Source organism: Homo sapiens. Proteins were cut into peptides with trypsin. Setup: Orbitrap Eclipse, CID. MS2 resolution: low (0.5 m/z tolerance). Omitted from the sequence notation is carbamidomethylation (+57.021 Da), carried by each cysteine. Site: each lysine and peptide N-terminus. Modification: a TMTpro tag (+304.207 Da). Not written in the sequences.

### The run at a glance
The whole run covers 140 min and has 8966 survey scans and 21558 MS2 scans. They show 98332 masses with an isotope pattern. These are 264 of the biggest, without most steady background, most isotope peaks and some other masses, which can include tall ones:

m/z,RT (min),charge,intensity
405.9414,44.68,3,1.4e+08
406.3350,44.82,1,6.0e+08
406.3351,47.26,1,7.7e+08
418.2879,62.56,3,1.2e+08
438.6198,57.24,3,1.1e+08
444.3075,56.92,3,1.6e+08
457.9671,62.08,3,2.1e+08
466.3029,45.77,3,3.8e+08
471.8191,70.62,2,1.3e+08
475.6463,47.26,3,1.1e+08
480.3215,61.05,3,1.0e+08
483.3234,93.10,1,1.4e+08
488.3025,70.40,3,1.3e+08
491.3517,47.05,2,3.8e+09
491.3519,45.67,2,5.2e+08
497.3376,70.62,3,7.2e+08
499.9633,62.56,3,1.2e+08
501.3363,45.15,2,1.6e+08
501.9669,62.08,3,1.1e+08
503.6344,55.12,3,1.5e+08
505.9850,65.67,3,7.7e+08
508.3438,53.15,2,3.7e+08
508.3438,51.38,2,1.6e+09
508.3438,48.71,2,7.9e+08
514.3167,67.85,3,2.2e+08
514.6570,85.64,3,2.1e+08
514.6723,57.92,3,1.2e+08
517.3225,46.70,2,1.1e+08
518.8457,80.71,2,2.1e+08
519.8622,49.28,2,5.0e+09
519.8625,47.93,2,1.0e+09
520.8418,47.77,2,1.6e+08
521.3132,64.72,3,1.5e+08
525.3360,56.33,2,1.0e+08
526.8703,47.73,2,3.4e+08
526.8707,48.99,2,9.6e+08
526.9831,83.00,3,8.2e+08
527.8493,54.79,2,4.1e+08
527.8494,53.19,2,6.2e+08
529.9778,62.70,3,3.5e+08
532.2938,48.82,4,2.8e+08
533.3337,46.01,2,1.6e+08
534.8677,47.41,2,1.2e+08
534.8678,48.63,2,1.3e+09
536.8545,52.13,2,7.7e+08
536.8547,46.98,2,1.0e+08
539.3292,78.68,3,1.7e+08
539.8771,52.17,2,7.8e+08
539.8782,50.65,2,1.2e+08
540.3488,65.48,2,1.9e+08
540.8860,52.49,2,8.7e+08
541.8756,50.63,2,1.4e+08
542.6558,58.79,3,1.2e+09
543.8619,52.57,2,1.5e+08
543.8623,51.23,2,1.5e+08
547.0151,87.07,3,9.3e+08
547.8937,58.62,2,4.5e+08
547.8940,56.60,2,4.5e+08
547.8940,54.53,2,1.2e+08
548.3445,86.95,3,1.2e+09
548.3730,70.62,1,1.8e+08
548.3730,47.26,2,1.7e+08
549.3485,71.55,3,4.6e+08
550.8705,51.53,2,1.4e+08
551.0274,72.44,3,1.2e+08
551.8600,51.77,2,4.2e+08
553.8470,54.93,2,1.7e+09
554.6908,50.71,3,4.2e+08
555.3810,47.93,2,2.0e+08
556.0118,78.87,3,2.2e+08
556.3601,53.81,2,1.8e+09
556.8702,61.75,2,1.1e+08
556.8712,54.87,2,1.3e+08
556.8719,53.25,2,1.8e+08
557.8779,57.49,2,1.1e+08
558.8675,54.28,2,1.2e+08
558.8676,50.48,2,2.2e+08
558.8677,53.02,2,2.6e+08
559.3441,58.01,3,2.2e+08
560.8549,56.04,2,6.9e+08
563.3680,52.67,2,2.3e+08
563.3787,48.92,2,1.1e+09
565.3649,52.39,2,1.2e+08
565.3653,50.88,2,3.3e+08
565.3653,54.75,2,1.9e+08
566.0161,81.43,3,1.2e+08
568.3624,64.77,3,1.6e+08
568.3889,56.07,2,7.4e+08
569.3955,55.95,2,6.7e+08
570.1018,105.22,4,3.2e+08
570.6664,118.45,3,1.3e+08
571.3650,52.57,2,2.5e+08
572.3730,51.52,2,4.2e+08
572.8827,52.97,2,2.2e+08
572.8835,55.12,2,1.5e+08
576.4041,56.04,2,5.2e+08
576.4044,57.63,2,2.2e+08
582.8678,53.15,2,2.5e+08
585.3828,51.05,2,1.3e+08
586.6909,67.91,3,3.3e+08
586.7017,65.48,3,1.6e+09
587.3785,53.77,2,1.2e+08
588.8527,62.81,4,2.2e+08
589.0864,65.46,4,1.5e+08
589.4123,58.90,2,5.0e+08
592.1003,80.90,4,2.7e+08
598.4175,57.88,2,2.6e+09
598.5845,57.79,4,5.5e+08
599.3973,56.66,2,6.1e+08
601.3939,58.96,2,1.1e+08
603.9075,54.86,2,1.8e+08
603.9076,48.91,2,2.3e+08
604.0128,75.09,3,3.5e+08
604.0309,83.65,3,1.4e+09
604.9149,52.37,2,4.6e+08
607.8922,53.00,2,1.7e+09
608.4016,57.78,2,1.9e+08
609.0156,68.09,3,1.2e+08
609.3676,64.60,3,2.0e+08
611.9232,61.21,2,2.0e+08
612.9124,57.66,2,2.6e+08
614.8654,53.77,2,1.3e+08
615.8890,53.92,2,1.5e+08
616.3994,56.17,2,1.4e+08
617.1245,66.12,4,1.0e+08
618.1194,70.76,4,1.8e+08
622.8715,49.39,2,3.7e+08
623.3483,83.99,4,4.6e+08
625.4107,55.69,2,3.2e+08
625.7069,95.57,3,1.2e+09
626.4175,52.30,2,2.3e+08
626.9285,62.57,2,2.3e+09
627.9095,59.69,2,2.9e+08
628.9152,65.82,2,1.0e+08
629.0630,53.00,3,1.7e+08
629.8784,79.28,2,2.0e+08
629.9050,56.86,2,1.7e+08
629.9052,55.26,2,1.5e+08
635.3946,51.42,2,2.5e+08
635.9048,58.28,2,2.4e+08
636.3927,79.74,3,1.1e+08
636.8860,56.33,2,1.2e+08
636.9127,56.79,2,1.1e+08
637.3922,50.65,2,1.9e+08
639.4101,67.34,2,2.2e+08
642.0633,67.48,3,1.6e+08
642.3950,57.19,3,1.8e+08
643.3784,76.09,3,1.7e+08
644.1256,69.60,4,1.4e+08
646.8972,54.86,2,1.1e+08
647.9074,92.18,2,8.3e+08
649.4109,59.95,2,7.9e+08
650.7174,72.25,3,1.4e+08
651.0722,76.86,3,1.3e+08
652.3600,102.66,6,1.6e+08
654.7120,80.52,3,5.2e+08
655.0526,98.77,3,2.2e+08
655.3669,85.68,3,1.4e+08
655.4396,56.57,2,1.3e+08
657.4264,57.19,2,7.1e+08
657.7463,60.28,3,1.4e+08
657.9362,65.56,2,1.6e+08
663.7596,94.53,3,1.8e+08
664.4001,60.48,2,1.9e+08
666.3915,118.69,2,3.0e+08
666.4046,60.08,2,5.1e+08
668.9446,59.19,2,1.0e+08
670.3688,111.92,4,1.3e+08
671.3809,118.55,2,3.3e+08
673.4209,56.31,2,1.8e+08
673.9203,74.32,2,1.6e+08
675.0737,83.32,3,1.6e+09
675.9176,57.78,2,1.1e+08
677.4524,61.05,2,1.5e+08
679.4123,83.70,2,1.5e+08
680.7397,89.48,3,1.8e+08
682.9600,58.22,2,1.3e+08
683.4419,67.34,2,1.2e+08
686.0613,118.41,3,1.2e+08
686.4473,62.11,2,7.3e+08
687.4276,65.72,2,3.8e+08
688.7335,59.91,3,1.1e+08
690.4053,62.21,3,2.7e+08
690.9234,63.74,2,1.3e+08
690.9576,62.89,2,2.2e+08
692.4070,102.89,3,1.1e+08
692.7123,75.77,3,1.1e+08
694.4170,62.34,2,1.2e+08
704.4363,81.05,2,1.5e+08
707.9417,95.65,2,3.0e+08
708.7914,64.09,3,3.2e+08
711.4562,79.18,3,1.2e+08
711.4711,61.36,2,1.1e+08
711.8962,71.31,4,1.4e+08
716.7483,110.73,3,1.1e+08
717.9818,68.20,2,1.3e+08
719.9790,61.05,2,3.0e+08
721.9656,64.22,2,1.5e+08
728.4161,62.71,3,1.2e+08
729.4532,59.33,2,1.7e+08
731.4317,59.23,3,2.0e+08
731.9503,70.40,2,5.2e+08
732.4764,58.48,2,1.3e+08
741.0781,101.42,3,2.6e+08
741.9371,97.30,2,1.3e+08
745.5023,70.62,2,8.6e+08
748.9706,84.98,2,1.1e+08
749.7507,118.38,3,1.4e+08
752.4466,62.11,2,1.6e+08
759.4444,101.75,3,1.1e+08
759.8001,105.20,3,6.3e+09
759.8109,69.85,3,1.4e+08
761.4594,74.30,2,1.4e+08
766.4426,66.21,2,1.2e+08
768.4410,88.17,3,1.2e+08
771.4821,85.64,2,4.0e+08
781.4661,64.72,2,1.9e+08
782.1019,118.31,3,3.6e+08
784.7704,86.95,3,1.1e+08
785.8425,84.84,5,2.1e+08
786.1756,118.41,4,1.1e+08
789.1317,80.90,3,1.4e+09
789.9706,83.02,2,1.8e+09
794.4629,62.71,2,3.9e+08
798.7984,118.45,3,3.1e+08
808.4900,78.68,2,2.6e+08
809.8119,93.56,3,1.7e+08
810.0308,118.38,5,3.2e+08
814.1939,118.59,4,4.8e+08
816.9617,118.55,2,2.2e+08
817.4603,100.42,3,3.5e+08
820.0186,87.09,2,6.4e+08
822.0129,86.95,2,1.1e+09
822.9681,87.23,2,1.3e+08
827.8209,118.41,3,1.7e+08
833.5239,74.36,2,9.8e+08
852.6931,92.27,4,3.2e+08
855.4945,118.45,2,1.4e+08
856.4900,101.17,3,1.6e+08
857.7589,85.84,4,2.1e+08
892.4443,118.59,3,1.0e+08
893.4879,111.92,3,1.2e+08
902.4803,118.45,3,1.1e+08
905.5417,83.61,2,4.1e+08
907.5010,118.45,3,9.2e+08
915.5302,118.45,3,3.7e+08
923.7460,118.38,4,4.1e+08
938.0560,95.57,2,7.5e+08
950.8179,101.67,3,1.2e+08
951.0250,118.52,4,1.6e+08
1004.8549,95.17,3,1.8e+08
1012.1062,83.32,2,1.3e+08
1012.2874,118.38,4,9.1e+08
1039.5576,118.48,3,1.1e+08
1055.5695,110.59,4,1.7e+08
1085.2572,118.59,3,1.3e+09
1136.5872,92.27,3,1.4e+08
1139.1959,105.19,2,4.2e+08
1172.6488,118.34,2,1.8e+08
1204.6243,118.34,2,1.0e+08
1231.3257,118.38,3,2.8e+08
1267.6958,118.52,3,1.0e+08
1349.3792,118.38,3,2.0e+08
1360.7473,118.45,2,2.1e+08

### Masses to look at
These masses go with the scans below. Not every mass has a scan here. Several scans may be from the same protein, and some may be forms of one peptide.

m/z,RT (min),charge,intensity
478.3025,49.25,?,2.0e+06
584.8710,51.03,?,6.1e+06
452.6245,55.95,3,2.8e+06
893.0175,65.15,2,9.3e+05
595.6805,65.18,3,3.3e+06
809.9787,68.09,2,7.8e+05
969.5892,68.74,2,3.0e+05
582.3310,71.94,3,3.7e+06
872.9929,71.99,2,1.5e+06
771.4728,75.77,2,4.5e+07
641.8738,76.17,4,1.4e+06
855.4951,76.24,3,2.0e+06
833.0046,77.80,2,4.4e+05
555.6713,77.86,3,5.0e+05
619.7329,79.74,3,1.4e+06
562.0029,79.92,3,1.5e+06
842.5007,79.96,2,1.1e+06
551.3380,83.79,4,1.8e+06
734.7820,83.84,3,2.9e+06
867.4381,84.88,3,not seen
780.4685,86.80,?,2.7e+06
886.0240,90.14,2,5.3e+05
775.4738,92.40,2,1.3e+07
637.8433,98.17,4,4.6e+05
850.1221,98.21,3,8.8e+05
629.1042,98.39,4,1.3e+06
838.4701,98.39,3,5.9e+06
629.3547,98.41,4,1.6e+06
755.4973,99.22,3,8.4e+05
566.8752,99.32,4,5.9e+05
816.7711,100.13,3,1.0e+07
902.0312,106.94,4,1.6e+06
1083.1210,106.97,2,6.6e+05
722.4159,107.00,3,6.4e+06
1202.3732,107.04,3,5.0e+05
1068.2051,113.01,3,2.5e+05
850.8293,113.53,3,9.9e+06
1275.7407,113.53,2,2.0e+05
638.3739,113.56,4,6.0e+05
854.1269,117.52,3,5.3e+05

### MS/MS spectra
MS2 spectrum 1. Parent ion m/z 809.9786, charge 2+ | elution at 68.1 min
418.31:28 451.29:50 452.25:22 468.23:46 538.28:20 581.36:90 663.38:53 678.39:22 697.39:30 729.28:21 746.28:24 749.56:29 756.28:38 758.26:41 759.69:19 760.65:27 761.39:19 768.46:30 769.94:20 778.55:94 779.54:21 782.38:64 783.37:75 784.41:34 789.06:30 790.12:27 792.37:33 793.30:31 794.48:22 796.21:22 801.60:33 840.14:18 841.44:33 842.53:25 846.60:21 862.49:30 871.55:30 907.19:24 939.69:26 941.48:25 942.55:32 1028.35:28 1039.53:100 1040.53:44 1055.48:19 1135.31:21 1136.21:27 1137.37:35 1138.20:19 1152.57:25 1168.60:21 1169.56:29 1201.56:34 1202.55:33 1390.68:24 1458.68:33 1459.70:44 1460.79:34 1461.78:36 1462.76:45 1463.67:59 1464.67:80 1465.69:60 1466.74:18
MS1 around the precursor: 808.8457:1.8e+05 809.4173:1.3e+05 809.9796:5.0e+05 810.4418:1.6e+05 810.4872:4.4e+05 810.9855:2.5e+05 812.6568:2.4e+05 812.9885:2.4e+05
Best match: ICSIYNLK
Estimated confidence: about even, 55%
Close rivals: another sequence or form [about even, 45%]
Fragment ions: {"b1": 418.31, "y1": 451.29, "y3": 678.39, "b4": 778.55, "b4+i": 779.54, "y4": 841.44, "b5": 941.48, "b6": 1055.48, "b7": 1168.60, "y7": 1201.56}

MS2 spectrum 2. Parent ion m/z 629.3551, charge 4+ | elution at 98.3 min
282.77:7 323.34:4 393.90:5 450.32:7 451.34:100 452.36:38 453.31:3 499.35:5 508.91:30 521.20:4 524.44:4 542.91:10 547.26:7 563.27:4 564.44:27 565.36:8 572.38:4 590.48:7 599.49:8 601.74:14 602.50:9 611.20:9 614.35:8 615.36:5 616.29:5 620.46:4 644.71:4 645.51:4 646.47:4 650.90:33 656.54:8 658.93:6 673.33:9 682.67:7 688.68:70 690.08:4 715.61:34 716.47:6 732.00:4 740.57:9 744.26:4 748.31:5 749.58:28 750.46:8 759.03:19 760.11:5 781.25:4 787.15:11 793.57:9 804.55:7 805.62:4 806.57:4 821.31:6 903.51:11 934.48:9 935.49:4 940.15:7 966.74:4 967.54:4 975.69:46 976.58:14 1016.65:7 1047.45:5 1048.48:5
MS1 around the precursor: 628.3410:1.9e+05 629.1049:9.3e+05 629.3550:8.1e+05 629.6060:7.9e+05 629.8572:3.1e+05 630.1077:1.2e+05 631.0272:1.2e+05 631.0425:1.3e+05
Best match: ELVTGVLWNLSSCDALK as its M+1 isotope
Estimated confidence: almost certain, 99%
Fragment ions: {"y1": 451.34, "y1+i": 452.36, "b7²⁺": 508.91, "y7²⁺": 542.91, "b2": 547.26, "y2": 564.44, "y2+i": 565.36, "y8²⁺": 599.49, "b8²⁺": 601.74, "y9²⁺": 656.54, "b9²⁺": 658.93, "b10²⁺": 715.61, "y10-H2O²⁺": 740.57, "y10²⁺": 749.58, "b11²⁺": 759.03, "b12-H2O²⁺": 793.57, "b5": 804.55, "b5+i": 805.62, "b6": 903.51, "y14²⁺": 934.48, "b14²⁺": 940.15, "b15²⁺": 975.69, "b7": 1016.65}

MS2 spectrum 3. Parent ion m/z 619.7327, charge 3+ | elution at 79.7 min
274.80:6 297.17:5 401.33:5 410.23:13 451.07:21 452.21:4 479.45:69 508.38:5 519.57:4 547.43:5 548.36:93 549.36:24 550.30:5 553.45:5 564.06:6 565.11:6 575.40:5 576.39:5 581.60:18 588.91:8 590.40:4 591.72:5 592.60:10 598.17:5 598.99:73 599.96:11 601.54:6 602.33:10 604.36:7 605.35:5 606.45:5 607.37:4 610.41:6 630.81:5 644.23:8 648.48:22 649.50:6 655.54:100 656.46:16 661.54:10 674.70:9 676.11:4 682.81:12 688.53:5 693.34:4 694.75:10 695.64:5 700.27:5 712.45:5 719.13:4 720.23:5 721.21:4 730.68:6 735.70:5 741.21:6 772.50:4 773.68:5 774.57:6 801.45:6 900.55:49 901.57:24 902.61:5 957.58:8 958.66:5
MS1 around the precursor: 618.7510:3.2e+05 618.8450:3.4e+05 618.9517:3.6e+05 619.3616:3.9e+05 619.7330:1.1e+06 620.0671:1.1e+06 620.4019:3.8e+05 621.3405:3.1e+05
Best match: NVLGLVPQALPK
Estimated confidence: almost certain, 99%
Fragment ions: {"b6²⁺": 451.07, "y6²⁺": 479.45, "y2": 548.36, "y2+i": 549.36, "b9²⁺": 598.99, "b10²⁺": 655.54, "y3 or y10-H2O²⁺": 661.54, "b4": 688.53, "b5": 801.45, "b6": 900.55, "b6+i": 901.57, "y6": 957.58, "y6+i": 958.66}

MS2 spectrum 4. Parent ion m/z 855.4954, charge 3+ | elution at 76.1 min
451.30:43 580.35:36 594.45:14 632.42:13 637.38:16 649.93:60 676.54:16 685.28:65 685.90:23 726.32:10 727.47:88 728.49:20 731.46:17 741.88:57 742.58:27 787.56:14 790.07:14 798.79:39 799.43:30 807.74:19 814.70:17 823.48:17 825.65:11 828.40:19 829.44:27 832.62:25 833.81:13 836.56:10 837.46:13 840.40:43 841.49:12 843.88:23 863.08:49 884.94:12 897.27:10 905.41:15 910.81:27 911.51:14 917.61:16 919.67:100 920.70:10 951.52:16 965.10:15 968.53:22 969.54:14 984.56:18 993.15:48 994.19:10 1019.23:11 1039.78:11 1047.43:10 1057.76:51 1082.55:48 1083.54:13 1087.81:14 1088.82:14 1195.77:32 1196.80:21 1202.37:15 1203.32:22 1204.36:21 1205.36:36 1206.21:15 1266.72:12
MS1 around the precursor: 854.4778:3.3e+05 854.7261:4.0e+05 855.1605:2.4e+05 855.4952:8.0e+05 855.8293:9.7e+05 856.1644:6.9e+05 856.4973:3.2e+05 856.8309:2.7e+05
Best match: TLIVTHSNQALNQLFEK
Estimated confidence: almost certain, 99%
Fragment ions: {"y1": 451.30, "y2": 580.35, "b3": 632.42, "b9²⁺": 649.93, "b10-H2O²⁺": 676.54, "b10²⁺": 685.28, "y3": 727.47, "y3+i": 728.49, "b4": 731.46, "b11²⁺": 741.88, "b12²⁺": 799.43, "y4-NH3": 823.48, "b5": 832.62, "b5+i": 833.81, "y4": 840.40, "y4+i": 841.49, "b13²⁺": 863.08, "y13²⁺": 917.61, "b14²⁺": 919.67, "y5-NH3 or b6-H2O": 951.52, "y5": 968.53, "b15²⁺": 993.15, "b16²⁺": 1057.76, "y6": 1082.55, "y6+i": 1083.54, "y7": 1195.77, "y7+i": 1196.80, "y8": 1266.72}

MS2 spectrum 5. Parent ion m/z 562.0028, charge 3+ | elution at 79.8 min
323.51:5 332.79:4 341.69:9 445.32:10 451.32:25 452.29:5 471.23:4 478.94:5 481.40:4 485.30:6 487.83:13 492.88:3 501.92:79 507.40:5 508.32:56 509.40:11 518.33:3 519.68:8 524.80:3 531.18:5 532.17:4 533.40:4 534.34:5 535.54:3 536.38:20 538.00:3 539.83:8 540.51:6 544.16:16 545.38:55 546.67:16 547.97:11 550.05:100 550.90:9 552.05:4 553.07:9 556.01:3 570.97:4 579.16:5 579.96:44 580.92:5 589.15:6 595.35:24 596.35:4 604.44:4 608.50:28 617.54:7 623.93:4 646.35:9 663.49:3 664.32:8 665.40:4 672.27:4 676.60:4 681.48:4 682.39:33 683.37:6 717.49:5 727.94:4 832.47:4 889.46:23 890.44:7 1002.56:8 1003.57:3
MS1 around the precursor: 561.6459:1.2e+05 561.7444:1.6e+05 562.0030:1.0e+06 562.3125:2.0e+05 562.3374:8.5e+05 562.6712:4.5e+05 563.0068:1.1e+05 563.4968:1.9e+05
Best match: WLLDGISSGK
Estimated confidence: almost certain, 99%
Fragment ions: {"y4²⁺": 341.69, "b5²⁺": 445.32, "y1": 451.32, "y1+i": 452.29, "b6²⁺": 501.92, "y2": 508.32, "y2+i": 509.40, "b7-H2O²⁺": 536.38, "b7²⁺": 545.38, "b8-H2O²⁺": 579.96, "y3": 595.35, "y3+i": 596.35, "b2": 604.44, "b9-H2O²⁺": 608.50, "y4": 682.39, "y4+i": 683.37, "b3": 717.49, "b4": 832.47, "b5": 889.46, "b5+i": 890.44, "b6": 1002.56, "b6+i": 1003.57}

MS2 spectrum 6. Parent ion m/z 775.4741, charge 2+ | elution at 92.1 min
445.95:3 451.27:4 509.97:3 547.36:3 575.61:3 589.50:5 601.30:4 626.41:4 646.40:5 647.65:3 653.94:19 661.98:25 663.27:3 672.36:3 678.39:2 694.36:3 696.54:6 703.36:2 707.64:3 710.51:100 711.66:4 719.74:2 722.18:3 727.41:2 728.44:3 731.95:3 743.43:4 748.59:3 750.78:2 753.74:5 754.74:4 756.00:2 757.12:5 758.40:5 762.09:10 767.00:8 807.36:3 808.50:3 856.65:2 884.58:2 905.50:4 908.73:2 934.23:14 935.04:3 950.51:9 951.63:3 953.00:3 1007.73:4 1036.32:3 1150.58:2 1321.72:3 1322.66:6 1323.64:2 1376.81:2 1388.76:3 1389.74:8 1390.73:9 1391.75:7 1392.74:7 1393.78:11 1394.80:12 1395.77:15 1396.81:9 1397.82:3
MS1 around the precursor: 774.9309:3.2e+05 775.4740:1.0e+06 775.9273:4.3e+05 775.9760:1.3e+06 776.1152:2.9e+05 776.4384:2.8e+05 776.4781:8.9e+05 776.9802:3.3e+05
Best match: GANFLTQILLR
Estimated confidence: about even, 55%
Close rivals: another sequence or form [about even, 45%]
Fragment ions: {"b3": 547.36, "b4": 694.36, "y6": 743.43, "b5": 807.36, "y7": 856.65}

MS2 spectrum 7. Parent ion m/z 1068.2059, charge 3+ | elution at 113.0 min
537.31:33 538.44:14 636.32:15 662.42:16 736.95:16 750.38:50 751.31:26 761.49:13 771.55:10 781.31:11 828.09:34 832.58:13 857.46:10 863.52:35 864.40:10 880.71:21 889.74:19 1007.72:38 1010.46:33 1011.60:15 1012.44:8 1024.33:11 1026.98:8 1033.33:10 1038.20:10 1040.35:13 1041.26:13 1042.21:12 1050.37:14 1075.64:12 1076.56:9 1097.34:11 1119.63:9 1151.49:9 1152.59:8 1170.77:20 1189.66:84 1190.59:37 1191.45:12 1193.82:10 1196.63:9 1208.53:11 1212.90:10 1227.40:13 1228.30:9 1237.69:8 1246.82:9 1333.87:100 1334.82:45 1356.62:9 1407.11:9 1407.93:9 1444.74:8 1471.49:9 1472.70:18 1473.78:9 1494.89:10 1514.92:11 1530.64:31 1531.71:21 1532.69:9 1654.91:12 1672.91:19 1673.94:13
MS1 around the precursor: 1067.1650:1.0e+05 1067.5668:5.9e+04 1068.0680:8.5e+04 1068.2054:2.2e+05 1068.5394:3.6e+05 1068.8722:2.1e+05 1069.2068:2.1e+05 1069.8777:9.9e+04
Best match: MLIVADGANPWSISSCDAFLNVFQSR
Estimated confidence: almost certain, 99%
Fragment ions: {"y4": 537.31, "y4+i": 538.44, "y5": 636.32, "b3": 662.42, "y6": 750.38, "y6+i": 751.31, "b4": 761.49, "b13-H2O²⁺": 828.09, "b5": 832.58, "y7": 863.52, "y7+i": 864.40, "b14²⁺": 880.71, "y17²⁺": 1007.72, "y8": 1010.46, "y8+i": 1011.60, "b8": 1075.64, "b8+i": 1076.56, "b18²⁺": 1097.34, "y20-H2O²⁺": 1119.63, "b19²⁺": 1170.77, "b9": 1189.66, "b9+i": 1190.59, "y10": 1196.63, "b20²⁺": 1227.40, "b22²⁺": 1333.87, "y11": 1356.62, "b23²⁺": 1407.11, "b24²⁺": 1471.49, "b11": 1472.70, "b11+i": 1473.78, "b25²⁺": 1514.92, "y13": 1530.64, "y13+i": 1531.71, "b13-H2O": 1654.91, "b13": 1672.91, "b13+i": 1673.94}

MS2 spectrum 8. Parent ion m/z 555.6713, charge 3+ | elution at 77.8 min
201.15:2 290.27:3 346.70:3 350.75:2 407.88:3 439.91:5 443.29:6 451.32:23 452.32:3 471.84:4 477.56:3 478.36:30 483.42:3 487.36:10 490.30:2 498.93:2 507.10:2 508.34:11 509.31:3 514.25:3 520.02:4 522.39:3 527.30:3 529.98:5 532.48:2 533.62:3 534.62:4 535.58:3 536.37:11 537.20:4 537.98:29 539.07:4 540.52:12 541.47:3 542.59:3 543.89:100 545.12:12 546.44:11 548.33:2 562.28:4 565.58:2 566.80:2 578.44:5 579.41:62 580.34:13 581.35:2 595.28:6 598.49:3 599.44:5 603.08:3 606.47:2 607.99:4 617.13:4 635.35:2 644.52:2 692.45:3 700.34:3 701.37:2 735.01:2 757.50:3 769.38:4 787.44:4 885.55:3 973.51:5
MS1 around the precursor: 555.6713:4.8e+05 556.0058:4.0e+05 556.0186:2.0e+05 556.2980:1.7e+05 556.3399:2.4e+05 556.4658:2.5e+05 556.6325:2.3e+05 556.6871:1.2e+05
Best match: ANPLSWIQK
Estimated confidence: almost certain, 99%
Fragment ions: {"y4²⁺": 439.91, "y1": 451.32, "y1+i": 452.32, "b6-H2O²⁺": 478.36, "y5²⁺": 483.42, "b6²⁺": 487.36, "b2": 490.30, "b7²⁺": 543.89, "y2": 579.41, "y2+i": 580.34, "y3": 692.45, "b4": 700.34, "b5": 787.44, "b6": 973.51}

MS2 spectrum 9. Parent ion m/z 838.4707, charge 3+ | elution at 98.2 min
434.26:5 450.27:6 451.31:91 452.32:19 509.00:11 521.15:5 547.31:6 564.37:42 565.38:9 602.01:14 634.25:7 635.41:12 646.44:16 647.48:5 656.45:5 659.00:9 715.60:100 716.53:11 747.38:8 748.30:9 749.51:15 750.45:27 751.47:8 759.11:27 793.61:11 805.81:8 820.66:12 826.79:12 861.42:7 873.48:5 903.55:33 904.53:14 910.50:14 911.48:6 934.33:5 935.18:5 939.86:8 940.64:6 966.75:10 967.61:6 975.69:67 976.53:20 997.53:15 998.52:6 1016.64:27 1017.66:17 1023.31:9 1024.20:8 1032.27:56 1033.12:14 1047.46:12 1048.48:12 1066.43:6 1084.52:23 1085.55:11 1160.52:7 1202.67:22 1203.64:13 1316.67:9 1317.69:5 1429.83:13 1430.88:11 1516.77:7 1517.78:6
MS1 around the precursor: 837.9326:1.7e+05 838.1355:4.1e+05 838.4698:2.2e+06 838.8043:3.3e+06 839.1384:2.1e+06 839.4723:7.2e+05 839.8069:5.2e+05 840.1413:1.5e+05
Best match: ELVTGVLWNLSSCDALK
Estimated confidence: almost certain, 99%
Fragment ions: {"b1": 434.26, "y1": 451.31, "y1+i": 452.32, "b7²⁺": 509.00, "b2": 547.31, "y2": 564.37, "y2+i": 565.38, "b8²⁺": 602.01, "y3": 635.41, "b3": 646.44, "y9²⁺": 656.45, "b9²⁺": 659.00, "b10²⁺": 715.60, "b4": 747.38, "y10²⁺": 749.51, "y4": 750.45, "y4+i": 751.47, "b11²⁺": 759.11, "b12-H2O²⁺": 793.61, "y11²⁺": 805.81, "b13-H2O²⁺": 873.48, "b6": 903.55, "b6+i": 904.53, "y5": 910.50, "y5+i": 911.48, "b15-H2O²⁺": 966.75, "b15²⁺": 975.69, "y6": 997.53, "b7": 1016.64, "b7+i": 1017.66, "b16-H2O²⁺": 1023.31, "b16²⁺": 1032.27, "y7": 1084.52, "y7+i": 1085.55, "b8": 1202.67, "b8+i": 1203.64, "b9": 1316.67, "b9+i": 1317.69, "b10": 1429.83, "b10+i": 1430.88, "b11": 1516.77, "b11+i": 1517.78}

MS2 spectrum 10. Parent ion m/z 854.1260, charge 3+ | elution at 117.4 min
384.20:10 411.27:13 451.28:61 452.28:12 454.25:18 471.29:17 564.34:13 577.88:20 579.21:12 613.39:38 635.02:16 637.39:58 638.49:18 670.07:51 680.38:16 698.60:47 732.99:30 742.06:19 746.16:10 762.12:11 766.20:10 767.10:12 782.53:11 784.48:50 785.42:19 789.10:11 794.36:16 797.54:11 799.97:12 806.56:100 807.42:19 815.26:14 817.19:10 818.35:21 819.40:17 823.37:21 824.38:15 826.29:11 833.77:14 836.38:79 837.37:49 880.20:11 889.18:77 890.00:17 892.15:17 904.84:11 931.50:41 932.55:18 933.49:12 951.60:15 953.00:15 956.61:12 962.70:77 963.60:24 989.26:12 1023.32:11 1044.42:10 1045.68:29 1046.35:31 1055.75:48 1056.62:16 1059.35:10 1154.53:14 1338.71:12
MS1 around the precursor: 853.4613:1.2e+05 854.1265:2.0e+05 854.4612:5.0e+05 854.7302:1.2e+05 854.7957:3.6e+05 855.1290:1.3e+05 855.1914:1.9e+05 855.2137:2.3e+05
Best match: ISEEEYVALGSFFFWK
Estimated confidence: almost certain, 99%
Fragment ions: {"y1": 451.28, "y1+i": 452.28, "b8²⁺": 613.39, "y2": 637.39, "y2+i": 638.49, "b9²⁺": 670.07, "b10²⁺": 698.60, "b11-H2O²⁺": 732.99, "b11²⁺": 742.06, "y3": 784.48, "y3+i": 785.42, "b12-H2O²⁺": 806.56, "b13²⁺": 889.18, "y4": 931.50, "y4+i": 932.55, "b14²⁺": 962.70, "b15²⁺": 1055.75, "b7": 1154.53, "b9": 1338.71}

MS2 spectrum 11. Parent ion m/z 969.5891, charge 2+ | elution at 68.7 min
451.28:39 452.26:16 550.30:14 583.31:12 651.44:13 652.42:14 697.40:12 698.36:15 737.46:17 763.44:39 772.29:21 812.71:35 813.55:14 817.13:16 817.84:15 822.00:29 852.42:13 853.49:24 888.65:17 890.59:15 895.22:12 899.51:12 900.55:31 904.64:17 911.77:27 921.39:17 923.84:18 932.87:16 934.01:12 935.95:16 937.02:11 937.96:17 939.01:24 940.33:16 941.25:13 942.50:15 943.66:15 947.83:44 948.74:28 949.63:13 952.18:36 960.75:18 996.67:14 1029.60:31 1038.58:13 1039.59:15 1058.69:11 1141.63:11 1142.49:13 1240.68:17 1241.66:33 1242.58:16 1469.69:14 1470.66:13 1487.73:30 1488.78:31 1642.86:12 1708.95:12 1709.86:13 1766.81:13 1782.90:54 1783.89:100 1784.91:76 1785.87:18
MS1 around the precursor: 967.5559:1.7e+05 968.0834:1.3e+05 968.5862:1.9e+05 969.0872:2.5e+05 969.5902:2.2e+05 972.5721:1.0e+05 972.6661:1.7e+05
Best match: no peptide assigned

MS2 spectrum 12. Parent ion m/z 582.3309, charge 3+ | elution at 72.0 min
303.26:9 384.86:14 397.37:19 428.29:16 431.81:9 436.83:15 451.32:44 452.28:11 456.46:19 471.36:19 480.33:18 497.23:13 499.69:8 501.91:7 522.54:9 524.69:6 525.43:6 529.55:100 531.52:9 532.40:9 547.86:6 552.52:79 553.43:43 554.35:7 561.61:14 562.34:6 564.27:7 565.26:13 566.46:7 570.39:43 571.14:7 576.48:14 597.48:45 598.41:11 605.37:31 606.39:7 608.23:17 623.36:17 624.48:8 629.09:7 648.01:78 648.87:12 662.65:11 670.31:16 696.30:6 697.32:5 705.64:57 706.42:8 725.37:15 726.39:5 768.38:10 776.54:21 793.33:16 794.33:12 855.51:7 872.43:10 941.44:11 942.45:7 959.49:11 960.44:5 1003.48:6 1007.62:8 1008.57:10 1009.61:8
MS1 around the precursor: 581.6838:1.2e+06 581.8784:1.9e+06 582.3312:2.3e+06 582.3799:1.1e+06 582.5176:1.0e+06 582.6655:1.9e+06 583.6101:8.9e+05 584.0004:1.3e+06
Best match: GYSIFSYATK
Estimated confidence: almost certain, 99%
Fragment ions: {"b5²⁺": 436.83, "y1": 451.32, "y1+i": 452.28, "b6-H2O²⁺": 471.36, "b6²⁺": 480.33, "a2": 497.23, "y6-H2O²⁺": 501.91, "b2": 525.43, "y2": 552.52, "precursor-H2O³⁺": 576.48, "b8²⁺": 597.48, "y3": 623.36, "y3+i": 624.48, "b9²⁺": 648.01, "b4": 725.37, "b4+i": 726.39, "y4-H2O": 768.38, "y5-H2O": 855.51, "b5": 872.43, "b6-H2O": 941.44, "b6-H2O+i": 942.45, "b6": 959.49, "b6+i": 960.44, "y6-NH3": 1003.48}

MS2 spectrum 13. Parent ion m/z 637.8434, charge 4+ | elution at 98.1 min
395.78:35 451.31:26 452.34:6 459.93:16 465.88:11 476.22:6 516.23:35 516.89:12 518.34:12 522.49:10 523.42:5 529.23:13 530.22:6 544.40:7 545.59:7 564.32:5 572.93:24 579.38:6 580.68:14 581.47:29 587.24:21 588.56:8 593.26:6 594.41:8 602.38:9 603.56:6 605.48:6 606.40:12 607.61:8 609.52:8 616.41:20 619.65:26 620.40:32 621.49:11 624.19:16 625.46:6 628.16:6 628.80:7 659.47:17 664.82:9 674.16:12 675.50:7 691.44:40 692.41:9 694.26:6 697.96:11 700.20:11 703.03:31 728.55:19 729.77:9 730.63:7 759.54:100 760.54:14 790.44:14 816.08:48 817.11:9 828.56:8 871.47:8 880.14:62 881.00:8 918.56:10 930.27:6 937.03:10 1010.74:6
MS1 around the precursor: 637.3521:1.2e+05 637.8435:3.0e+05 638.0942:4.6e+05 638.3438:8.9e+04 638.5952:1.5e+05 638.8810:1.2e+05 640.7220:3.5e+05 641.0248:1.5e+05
Best match: TDVAVQIISNIYHNFPEQR
Estimated confidence: almost certain, 99%
Fragment ions: {"y6²⁺ or b5²⁺": 395.78, "y4": 529.23, "y4+i": 530.22, "y9²⁺ or b3-H2O": 602.38, "b9²⁺": 616.41, "b3": 620.40, "b3+i": 621.49, "y10²⁺": 659.47, "b4": 691.44, "b4+i": 692.41, "y11²⁺": 703.03, "y12²⁺": 759.54, "y6": 790.44, "y13²⁺": 816.08, "y14²⁺ or b13²⁺": 880.14, "b6": 918.56, "b14²⁺": 937.03, "b15²⁺": 1010.74}

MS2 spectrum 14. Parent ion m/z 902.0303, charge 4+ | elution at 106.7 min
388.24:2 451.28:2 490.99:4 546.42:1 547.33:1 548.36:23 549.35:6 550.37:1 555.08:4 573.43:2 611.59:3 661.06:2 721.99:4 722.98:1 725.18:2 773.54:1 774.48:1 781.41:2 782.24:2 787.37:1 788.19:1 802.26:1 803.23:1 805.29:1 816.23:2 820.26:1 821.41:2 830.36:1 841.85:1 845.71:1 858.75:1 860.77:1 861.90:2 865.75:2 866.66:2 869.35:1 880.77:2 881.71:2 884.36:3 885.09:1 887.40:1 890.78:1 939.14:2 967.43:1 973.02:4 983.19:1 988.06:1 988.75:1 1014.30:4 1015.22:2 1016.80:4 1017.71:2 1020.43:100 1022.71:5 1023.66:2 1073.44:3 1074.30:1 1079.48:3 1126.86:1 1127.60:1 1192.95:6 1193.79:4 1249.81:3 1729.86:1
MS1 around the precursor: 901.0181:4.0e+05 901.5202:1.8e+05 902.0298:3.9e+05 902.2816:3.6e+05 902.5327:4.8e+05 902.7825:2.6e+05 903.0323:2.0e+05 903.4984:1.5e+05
Best match: ISEPEADVESVLGVSNLLQVLQKPK
Estimated confidence: almost certain, 99%
Fragment ions: {"y1": 451.28, "y3²⁺": 490.99, "y2": 548.36, "y2+i": 549.35, "y4²⁺": 555.08, "y5²⁺": 611.59, "y6²⁺": 661.06, "y8²⁺": 781.41, "b13²⁺": 816.23, "b14²⁺": 865.75, "y13²⁺": 1016.80, "b17²⁺": 1022.71, "y14²⁺": 1073.44, "b18²⁺": 1079.48, "b20²⁺": 1192.95}

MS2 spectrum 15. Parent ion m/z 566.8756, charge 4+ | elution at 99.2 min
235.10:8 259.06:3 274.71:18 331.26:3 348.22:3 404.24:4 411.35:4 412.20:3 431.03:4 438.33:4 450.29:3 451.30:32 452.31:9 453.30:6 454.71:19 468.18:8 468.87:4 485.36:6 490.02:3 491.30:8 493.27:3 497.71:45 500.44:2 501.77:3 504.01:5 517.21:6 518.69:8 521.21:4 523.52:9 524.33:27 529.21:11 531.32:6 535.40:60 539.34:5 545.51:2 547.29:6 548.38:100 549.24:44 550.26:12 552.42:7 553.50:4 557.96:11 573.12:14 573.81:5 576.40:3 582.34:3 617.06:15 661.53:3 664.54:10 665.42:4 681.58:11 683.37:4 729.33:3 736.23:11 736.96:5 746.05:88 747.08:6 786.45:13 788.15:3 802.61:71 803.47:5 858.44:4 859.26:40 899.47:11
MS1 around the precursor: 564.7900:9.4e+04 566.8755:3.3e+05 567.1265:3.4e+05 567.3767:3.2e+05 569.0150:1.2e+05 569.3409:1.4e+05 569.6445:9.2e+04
Best match: KGIVLLEELLPK
Estimated confidence: almost certain, 99%
Fragment ions: {"y2²⁺": 274.71, "y1": 451.30, "y1+i": 452.31, "b3²⁺": 454.71, "y2": 548.38, "y2+i": 549.24, "b6²⁺": 617.06, "y3": 661.53, "b7²⁺": 681.58, "y10²⁺": 736.23, "b8²⁺": 746.05, "b9²⁺": 802.61, "b10²⁺": 859.26}

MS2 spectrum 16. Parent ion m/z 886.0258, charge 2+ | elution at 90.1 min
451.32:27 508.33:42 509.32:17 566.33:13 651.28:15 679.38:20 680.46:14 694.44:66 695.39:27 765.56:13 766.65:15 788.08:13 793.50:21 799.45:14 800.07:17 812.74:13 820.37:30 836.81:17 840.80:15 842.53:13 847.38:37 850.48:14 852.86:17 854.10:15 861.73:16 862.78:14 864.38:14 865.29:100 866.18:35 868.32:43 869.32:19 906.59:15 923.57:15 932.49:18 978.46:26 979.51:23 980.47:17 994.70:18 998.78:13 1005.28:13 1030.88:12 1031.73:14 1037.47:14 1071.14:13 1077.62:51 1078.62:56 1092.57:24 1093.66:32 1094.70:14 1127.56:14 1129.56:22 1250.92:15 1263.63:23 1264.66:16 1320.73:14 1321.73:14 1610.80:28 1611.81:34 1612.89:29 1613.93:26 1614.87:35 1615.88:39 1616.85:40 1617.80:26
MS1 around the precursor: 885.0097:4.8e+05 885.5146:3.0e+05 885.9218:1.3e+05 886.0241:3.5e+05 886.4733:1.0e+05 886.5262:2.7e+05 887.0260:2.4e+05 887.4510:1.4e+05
Best match: GFGIGELVWGK
Estimated confidence: almost certain, 99%
Fragment ions: {"y1": 451.32, "y2": 508.33, "b2": 509.32, "b3": 566.33, "b4": 679.38, "y3": 694.44, "y3+i": 695.39, "y4": 793.50, "b6-H2O": 847.38, "y5": 906.59, "b7": 978.46, "b8": 1077.62, "y7": 1092.57, "b9": 1263.63, "b9+i": 1264.66, "b10": 1320.73, "b10+i": 1321.73}

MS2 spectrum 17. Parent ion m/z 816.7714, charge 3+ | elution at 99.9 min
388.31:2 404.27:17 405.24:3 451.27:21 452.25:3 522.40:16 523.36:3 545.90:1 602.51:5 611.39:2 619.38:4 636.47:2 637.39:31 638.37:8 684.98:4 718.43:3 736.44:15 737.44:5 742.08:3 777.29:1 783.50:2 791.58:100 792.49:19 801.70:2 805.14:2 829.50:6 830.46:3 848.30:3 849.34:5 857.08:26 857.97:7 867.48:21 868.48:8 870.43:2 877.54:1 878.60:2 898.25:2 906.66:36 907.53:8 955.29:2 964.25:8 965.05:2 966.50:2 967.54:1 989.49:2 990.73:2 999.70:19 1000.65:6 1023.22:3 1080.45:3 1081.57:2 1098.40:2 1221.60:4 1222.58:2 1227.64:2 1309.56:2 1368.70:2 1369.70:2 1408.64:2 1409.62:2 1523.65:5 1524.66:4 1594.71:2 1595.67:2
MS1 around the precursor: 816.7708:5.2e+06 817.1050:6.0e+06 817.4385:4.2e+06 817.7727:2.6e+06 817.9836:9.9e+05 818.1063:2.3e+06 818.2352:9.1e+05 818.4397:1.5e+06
Best match: VPQSICTMFNVMVDAK
Estimated confidence: almost certain, 99%
Fragment ions: {"b1": 404.27, "b1+i": 405.24, "y1": 451.27, "y1+i": 452.25, "y2": 522.40, "y2+i": 523.36, "y3-H2O": 619.38, "y3": 637.39, "y3+i": 638.37, "b9²⁺": 684.98, "y4-H2O": 718.43, "y4": 736.44, "y4+i": 737.44, "b10²⁺": 742.08, "b11²⁺": 791.58, "b5": 829.50, "b5+i": 830.46, "b12²⁺": 857.08, "y5": 867.48, "y5+i": 868.48, "b13²⁺": 906.66, "y6": 966.50, "y6+i": 967.54, "b6": 989.49, "b15²⁺": 999.70, "y15²⁺": 1023.22, "y7": 1080.45, "y7+i": 1081.57, "b8": 1221.60, "b8+i": 1222.58, "y8": 1227.64, "b9": 1368.70, "b9+i": 1369.70}

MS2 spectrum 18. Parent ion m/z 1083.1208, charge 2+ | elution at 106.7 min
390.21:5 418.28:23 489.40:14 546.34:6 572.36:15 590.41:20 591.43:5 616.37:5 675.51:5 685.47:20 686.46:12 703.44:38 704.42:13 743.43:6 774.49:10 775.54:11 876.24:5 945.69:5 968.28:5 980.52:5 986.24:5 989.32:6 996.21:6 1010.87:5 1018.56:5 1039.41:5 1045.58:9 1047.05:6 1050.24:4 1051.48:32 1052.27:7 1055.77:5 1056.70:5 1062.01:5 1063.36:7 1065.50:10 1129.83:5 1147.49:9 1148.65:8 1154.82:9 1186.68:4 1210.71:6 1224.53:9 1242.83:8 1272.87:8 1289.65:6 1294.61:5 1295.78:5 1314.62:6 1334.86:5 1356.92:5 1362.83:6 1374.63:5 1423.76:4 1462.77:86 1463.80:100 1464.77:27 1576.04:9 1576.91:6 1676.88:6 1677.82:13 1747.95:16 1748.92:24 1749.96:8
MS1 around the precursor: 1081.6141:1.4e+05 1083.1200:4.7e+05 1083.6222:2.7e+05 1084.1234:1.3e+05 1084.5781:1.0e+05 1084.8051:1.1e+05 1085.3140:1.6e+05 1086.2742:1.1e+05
Best match: IATIPAFGTIMETVIQR
Estimated confidence: almost certain, 99%
Fragment ions: {"a1": 390.21, "b1": 418.28, "b2": 489.40, "b3-H2O": 572.36, "b3": 590.41, "b3+i": 591.43, "y5": 616.37, "a4": 675.51, "b4-H2O": 685.47, "b4": 703.44, "b4+i": 704.42, "b7": 1018.56, "y10": 1147.49, "b10": 1289.65, "y11": 1294.61, "y11+i": 1295.78, "y13": 1462.77, "y14": 1576.04, "y14+i": 1576.91, "y15": 1676.88, "y16": 1747.95}

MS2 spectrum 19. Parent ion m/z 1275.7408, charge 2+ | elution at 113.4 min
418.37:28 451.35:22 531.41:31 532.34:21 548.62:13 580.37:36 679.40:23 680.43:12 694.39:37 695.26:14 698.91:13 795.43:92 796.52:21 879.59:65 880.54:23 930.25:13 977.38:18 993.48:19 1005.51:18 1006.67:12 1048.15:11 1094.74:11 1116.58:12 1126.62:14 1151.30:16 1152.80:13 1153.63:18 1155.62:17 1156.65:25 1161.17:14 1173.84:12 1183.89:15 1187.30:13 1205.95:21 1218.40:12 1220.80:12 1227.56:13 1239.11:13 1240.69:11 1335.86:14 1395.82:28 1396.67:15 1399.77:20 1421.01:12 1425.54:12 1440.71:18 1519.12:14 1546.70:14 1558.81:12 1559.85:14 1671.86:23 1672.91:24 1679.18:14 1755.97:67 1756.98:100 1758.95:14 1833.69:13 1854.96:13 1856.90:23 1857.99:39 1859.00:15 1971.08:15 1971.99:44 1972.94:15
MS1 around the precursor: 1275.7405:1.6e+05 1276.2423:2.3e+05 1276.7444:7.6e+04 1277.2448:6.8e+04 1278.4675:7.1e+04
Best match: LIYTPIFNEYISLVEK
Estimated confidence: almost certain, 99%
Fragment ions: {"b1": 418.37, "y1": 451.35, "b2": 531.41, "y2": 580.37, "y3": 679.40, "y3+i": 680.43, "b3": 694.39, "b3+i": 695.26, "b4": 795.43, "b4+i": 796.52, "y5": 879.59, "y5+i": 880.54, "b6": 1005.51, "b6+i": 1006.67, "b7": 1152.80, "y7": 1155.62, "b9": 1395.82, "b9+i": 1396.67, "b10": 1558.81, "b10+i": 1559.85, "b11": 1671.86, "b11+i": 1672.91, "y12": 1755.97, "b12": 1758.95, "b13-NH3": 1854.96, "y13": 1856.90, "b14": 1971.08}

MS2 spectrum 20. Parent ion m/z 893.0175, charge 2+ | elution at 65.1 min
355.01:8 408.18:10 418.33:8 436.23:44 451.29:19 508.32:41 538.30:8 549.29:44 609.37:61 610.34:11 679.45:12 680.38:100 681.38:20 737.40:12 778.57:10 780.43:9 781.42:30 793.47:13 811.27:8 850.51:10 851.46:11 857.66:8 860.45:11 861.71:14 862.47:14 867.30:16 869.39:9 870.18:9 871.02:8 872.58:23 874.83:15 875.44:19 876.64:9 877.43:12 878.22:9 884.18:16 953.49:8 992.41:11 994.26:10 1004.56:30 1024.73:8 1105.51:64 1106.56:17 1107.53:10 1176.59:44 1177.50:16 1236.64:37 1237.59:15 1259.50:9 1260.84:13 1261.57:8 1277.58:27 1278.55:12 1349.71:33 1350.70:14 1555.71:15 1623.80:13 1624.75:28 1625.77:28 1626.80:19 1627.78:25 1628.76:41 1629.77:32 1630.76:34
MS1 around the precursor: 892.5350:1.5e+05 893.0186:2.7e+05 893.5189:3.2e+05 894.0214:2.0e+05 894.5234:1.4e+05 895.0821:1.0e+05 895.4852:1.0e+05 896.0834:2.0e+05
Best match: MIMTNPIATGK
Estimated confidence: almost certain, 99%
Fragment ions: {"a1": 408.18, "b1": 436.23, "y1": 451.29, "y2": 508.32, "b2": 549.29, "y3": 609.37, "y3+i": 610.34, "y4 or b3": 680.38, "b4": 781.42, "y5": 793.47, "b5-H2O": 877.43, "precursor-H2O²⁺": 884.18, "b6": 992.41, "y7": 1004.56, "y8 or b7": 1105.51, "b8": 1176.59, "b8+i": 1177.50, "y9": 1236.64, "y9+i": 1237.59, "b9": 1277.58, "b9+i": 1278.55, "y10": 1349.71, "y10+i": 1350.70}

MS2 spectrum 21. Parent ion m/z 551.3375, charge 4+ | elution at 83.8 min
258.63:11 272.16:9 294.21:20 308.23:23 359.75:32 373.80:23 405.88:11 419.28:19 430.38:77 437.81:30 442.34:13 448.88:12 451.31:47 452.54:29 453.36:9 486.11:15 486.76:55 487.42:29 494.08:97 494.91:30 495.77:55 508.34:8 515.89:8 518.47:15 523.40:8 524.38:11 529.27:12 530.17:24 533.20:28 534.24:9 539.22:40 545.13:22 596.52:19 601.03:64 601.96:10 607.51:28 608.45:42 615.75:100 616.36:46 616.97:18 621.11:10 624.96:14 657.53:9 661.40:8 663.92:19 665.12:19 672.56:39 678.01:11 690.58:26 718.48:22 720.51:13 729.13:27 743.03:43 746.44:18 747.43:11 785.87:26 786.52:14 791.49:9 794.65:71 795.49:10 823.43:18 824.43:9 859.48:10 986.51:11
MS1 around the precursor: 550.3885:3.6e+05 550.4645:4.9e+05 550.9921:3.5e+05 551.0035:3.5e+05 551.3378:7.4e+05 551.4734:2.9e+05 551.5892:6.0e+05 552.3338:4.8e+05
Best match: NPVMILNELRPGLK
Estimated confidence: almost certain, 99%
Fragment ions: {"y4²⁺": 359.75, "b1": 419.28, "y1": 451.31, "y10³⁺ or b6²⁺": 486.76, "b8²⁺": 608.45, "y8²⁺": 615.75, "y9²⁺": 672.56, "y4": 718.48, "y10²⁺": 729.13, "b10²⁺": 743.03, "b4": 746.44, "b4+i": 747.43, "b11²⁺": 791.49, "y11²⁺": 794.65, "b5": 859.48}

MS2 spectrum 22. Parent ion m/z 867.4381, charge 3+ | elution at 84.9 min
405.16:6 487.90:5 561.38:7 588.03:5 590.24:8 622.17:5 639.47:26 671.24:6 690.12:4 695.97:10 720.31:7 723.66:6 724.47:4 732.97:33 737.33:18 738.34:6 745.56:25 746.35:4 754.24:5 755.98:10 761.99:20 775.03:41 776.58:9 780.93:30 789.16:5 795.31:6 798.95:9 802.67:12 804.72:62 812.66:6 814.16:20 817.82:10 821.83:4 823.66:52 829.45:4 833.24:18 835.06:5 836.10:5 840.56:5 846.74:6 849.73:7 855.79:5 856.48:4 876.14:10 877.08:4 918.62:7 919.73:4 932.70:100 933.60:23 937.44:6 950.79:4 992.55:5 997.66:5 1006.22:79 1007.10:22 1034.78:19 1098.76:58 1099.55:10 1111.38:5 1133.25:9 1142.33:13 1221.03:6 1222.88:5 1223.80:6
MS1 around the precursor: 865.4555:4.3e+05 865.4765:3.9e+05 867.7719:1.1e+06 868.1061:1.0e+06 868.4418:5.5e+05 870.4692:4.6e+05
Best match: SGAFGHLFRPDNFIFGQSGAGN
Estimated confidence: almost certain, 99%
Fragment ions: {"y5": 405.16, "y7": 590.24, "y8-NH3": 720.31, "b17³⁺": 732.97, "y8": 737.33, "y8+i": 738.34, "b11²⁺": 745.56, "b18³⁺": 761.99, "b19³⁺": 780.93, "b12²⁺": 802.67, "b20³⁺": 804.72, "y15²⁺": 814.16, "b21³⁺": 823.66, "b13²⁺": 876.14, "b14²⁺": 932.70, "b15²⁺": 1006.22, "b16²⁺": 1034.78, "b17²⁺": 1098.76, "y11": 1111.38, "b18-H2O²⁺": 1133.25, "b18²⁺": 1142.33}

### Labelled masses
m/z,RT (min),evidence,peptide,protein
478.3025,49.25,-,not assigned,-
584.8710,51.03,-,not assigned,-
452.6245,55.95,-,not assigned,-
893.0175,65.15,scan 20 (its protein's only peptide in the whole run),MIMTNPIATGK,LMCD1 (rests on one peptide)
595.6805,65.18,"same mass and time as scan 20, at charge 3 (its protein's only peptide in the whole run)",MIMTNPIATGK,LMCD1 (rests on one peptide)
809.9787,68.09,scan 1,ICSIYNLK (uncertain),"GNB1 (or a close relative), if the peptide is right"
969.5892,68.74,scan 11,not assigned,-
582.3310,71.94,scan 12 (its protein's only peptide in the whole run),GYSIFSYATK,CRP (rests on one peptide)
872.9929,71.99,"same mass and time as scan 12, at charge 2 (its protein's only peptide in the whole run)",GYSIFSYATK,CRP (rests on one peptide)
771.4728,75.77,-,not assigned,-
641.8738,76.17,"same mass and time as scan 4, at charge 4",TLIVTHSNQALNQLFEK,AQR
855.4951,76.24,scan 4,TLIVTHSNQALNQLFEK,AQR
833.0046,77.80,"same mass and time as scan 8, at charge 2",ANPLSWIQK,DIP2A
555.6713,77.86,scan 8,ANPLSWIQK,DIP2A
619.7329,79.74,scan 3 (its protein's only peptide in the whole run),NVLGLVPQALPK,ZNF687 (rests on one peptide)
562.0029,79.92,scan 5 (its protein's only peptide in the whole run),WLLDGISSGK,PALMD (rests on one peptide)
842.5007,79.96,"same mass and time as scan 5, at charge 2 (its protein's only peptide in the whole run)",WLLDGISSGK,PALMD (rests on one peptide)
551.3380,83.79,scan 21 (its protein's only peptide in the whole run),NPVMILNELRPGLK,ADARB1 (rests on one peptide)
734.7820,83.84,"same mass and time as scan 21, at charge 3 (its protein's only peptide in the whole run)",NPVMILNELRPGLK,ADARB1 (rests on one peptide)
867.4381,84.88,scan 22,SGAFGHLFRPDNFIFGQSGAGN,TUBB3
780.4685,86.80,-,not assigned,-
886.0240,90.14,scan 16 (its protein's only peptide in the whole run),GFGIGELVWGK,DNMT3A (rests on one peptide)
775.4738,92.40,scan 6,GANFLTQILLR (uncertain),"DPM1, if the peptide is right"
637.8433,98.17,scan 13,TDVAVQIISNIYHNFPEQR,AQR
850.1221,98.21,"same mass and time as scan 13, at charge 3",TDVAVQIISNIYHNFPEQR,AQR
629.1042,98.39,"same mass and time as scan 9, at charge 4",ELVTGVLWNLSSCDALK,CTNND2
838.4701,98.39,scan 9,ELVTGVLWNLSSCDALK,CTNND2
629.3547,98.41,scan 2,ELVTGVLWNLSSCDALK as its M+1 isotope,CTNND2
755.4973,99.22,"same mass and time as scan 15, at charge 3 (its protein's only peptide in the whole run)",KGIVLLEELLPK,FIS1 (rests on one peptide)
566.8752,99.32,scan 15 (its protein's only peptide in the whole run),KGIVLLEELLPK,FIS1 (rests on one peptide)
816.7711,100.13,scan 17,VPQSICTMFNVMVDAK,CADPS
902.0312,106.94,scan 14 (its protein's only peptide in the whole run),ISEPEADVESVLGVSNLLQVLQKPK,LTN1 (rests on one peptide)
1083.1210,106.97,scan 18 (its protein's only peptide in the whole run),IATIPAFGTIMETVIQR,RELCH (rests on one peptide)
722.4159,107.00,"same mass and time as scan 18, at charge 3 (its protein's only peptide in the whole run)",IATIPAFGTIMETVIQR,RELCH (rests on one peptide)
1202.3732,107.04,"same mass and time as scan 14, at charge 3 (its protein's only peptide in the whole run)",ISEPEADVESVLGVSNLLQVLQKPK,LTN1 (rests on one peptide)
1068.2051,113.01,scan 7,MLIVADGANPWSISSCDAFLNVFQSR,DIP2A
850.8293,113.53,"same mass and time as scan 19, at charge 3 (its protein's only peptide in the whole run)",LIYTPIFNEYISLVEK,ARL2BP (rests on one peptide)
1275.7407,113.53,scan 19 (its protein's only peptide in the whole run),LIYTPIFNEYISLVEK,ARL2BP (rests on one peptide)
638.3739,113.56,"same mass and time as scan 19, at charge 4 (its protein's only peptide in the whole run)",LIYTPIFNEYISLVEK,ARL2BP (rests on one peptide)
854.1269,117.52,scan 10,ISEEEYVALGSFFFWK,RAB3GAP2

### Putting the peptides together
- Scans 4 and 13: 2 peptides of RNA helicase aquarius (AQR, O60306). These scans cover residues 830-865 of its 1485 residues.
- Scans 7 and 8: 2 peptides of Disco-interacting protein 2 homolog A (DIP2A, Q14689). These scans cover residues 587-595 and 631-656 of its 1571 residues.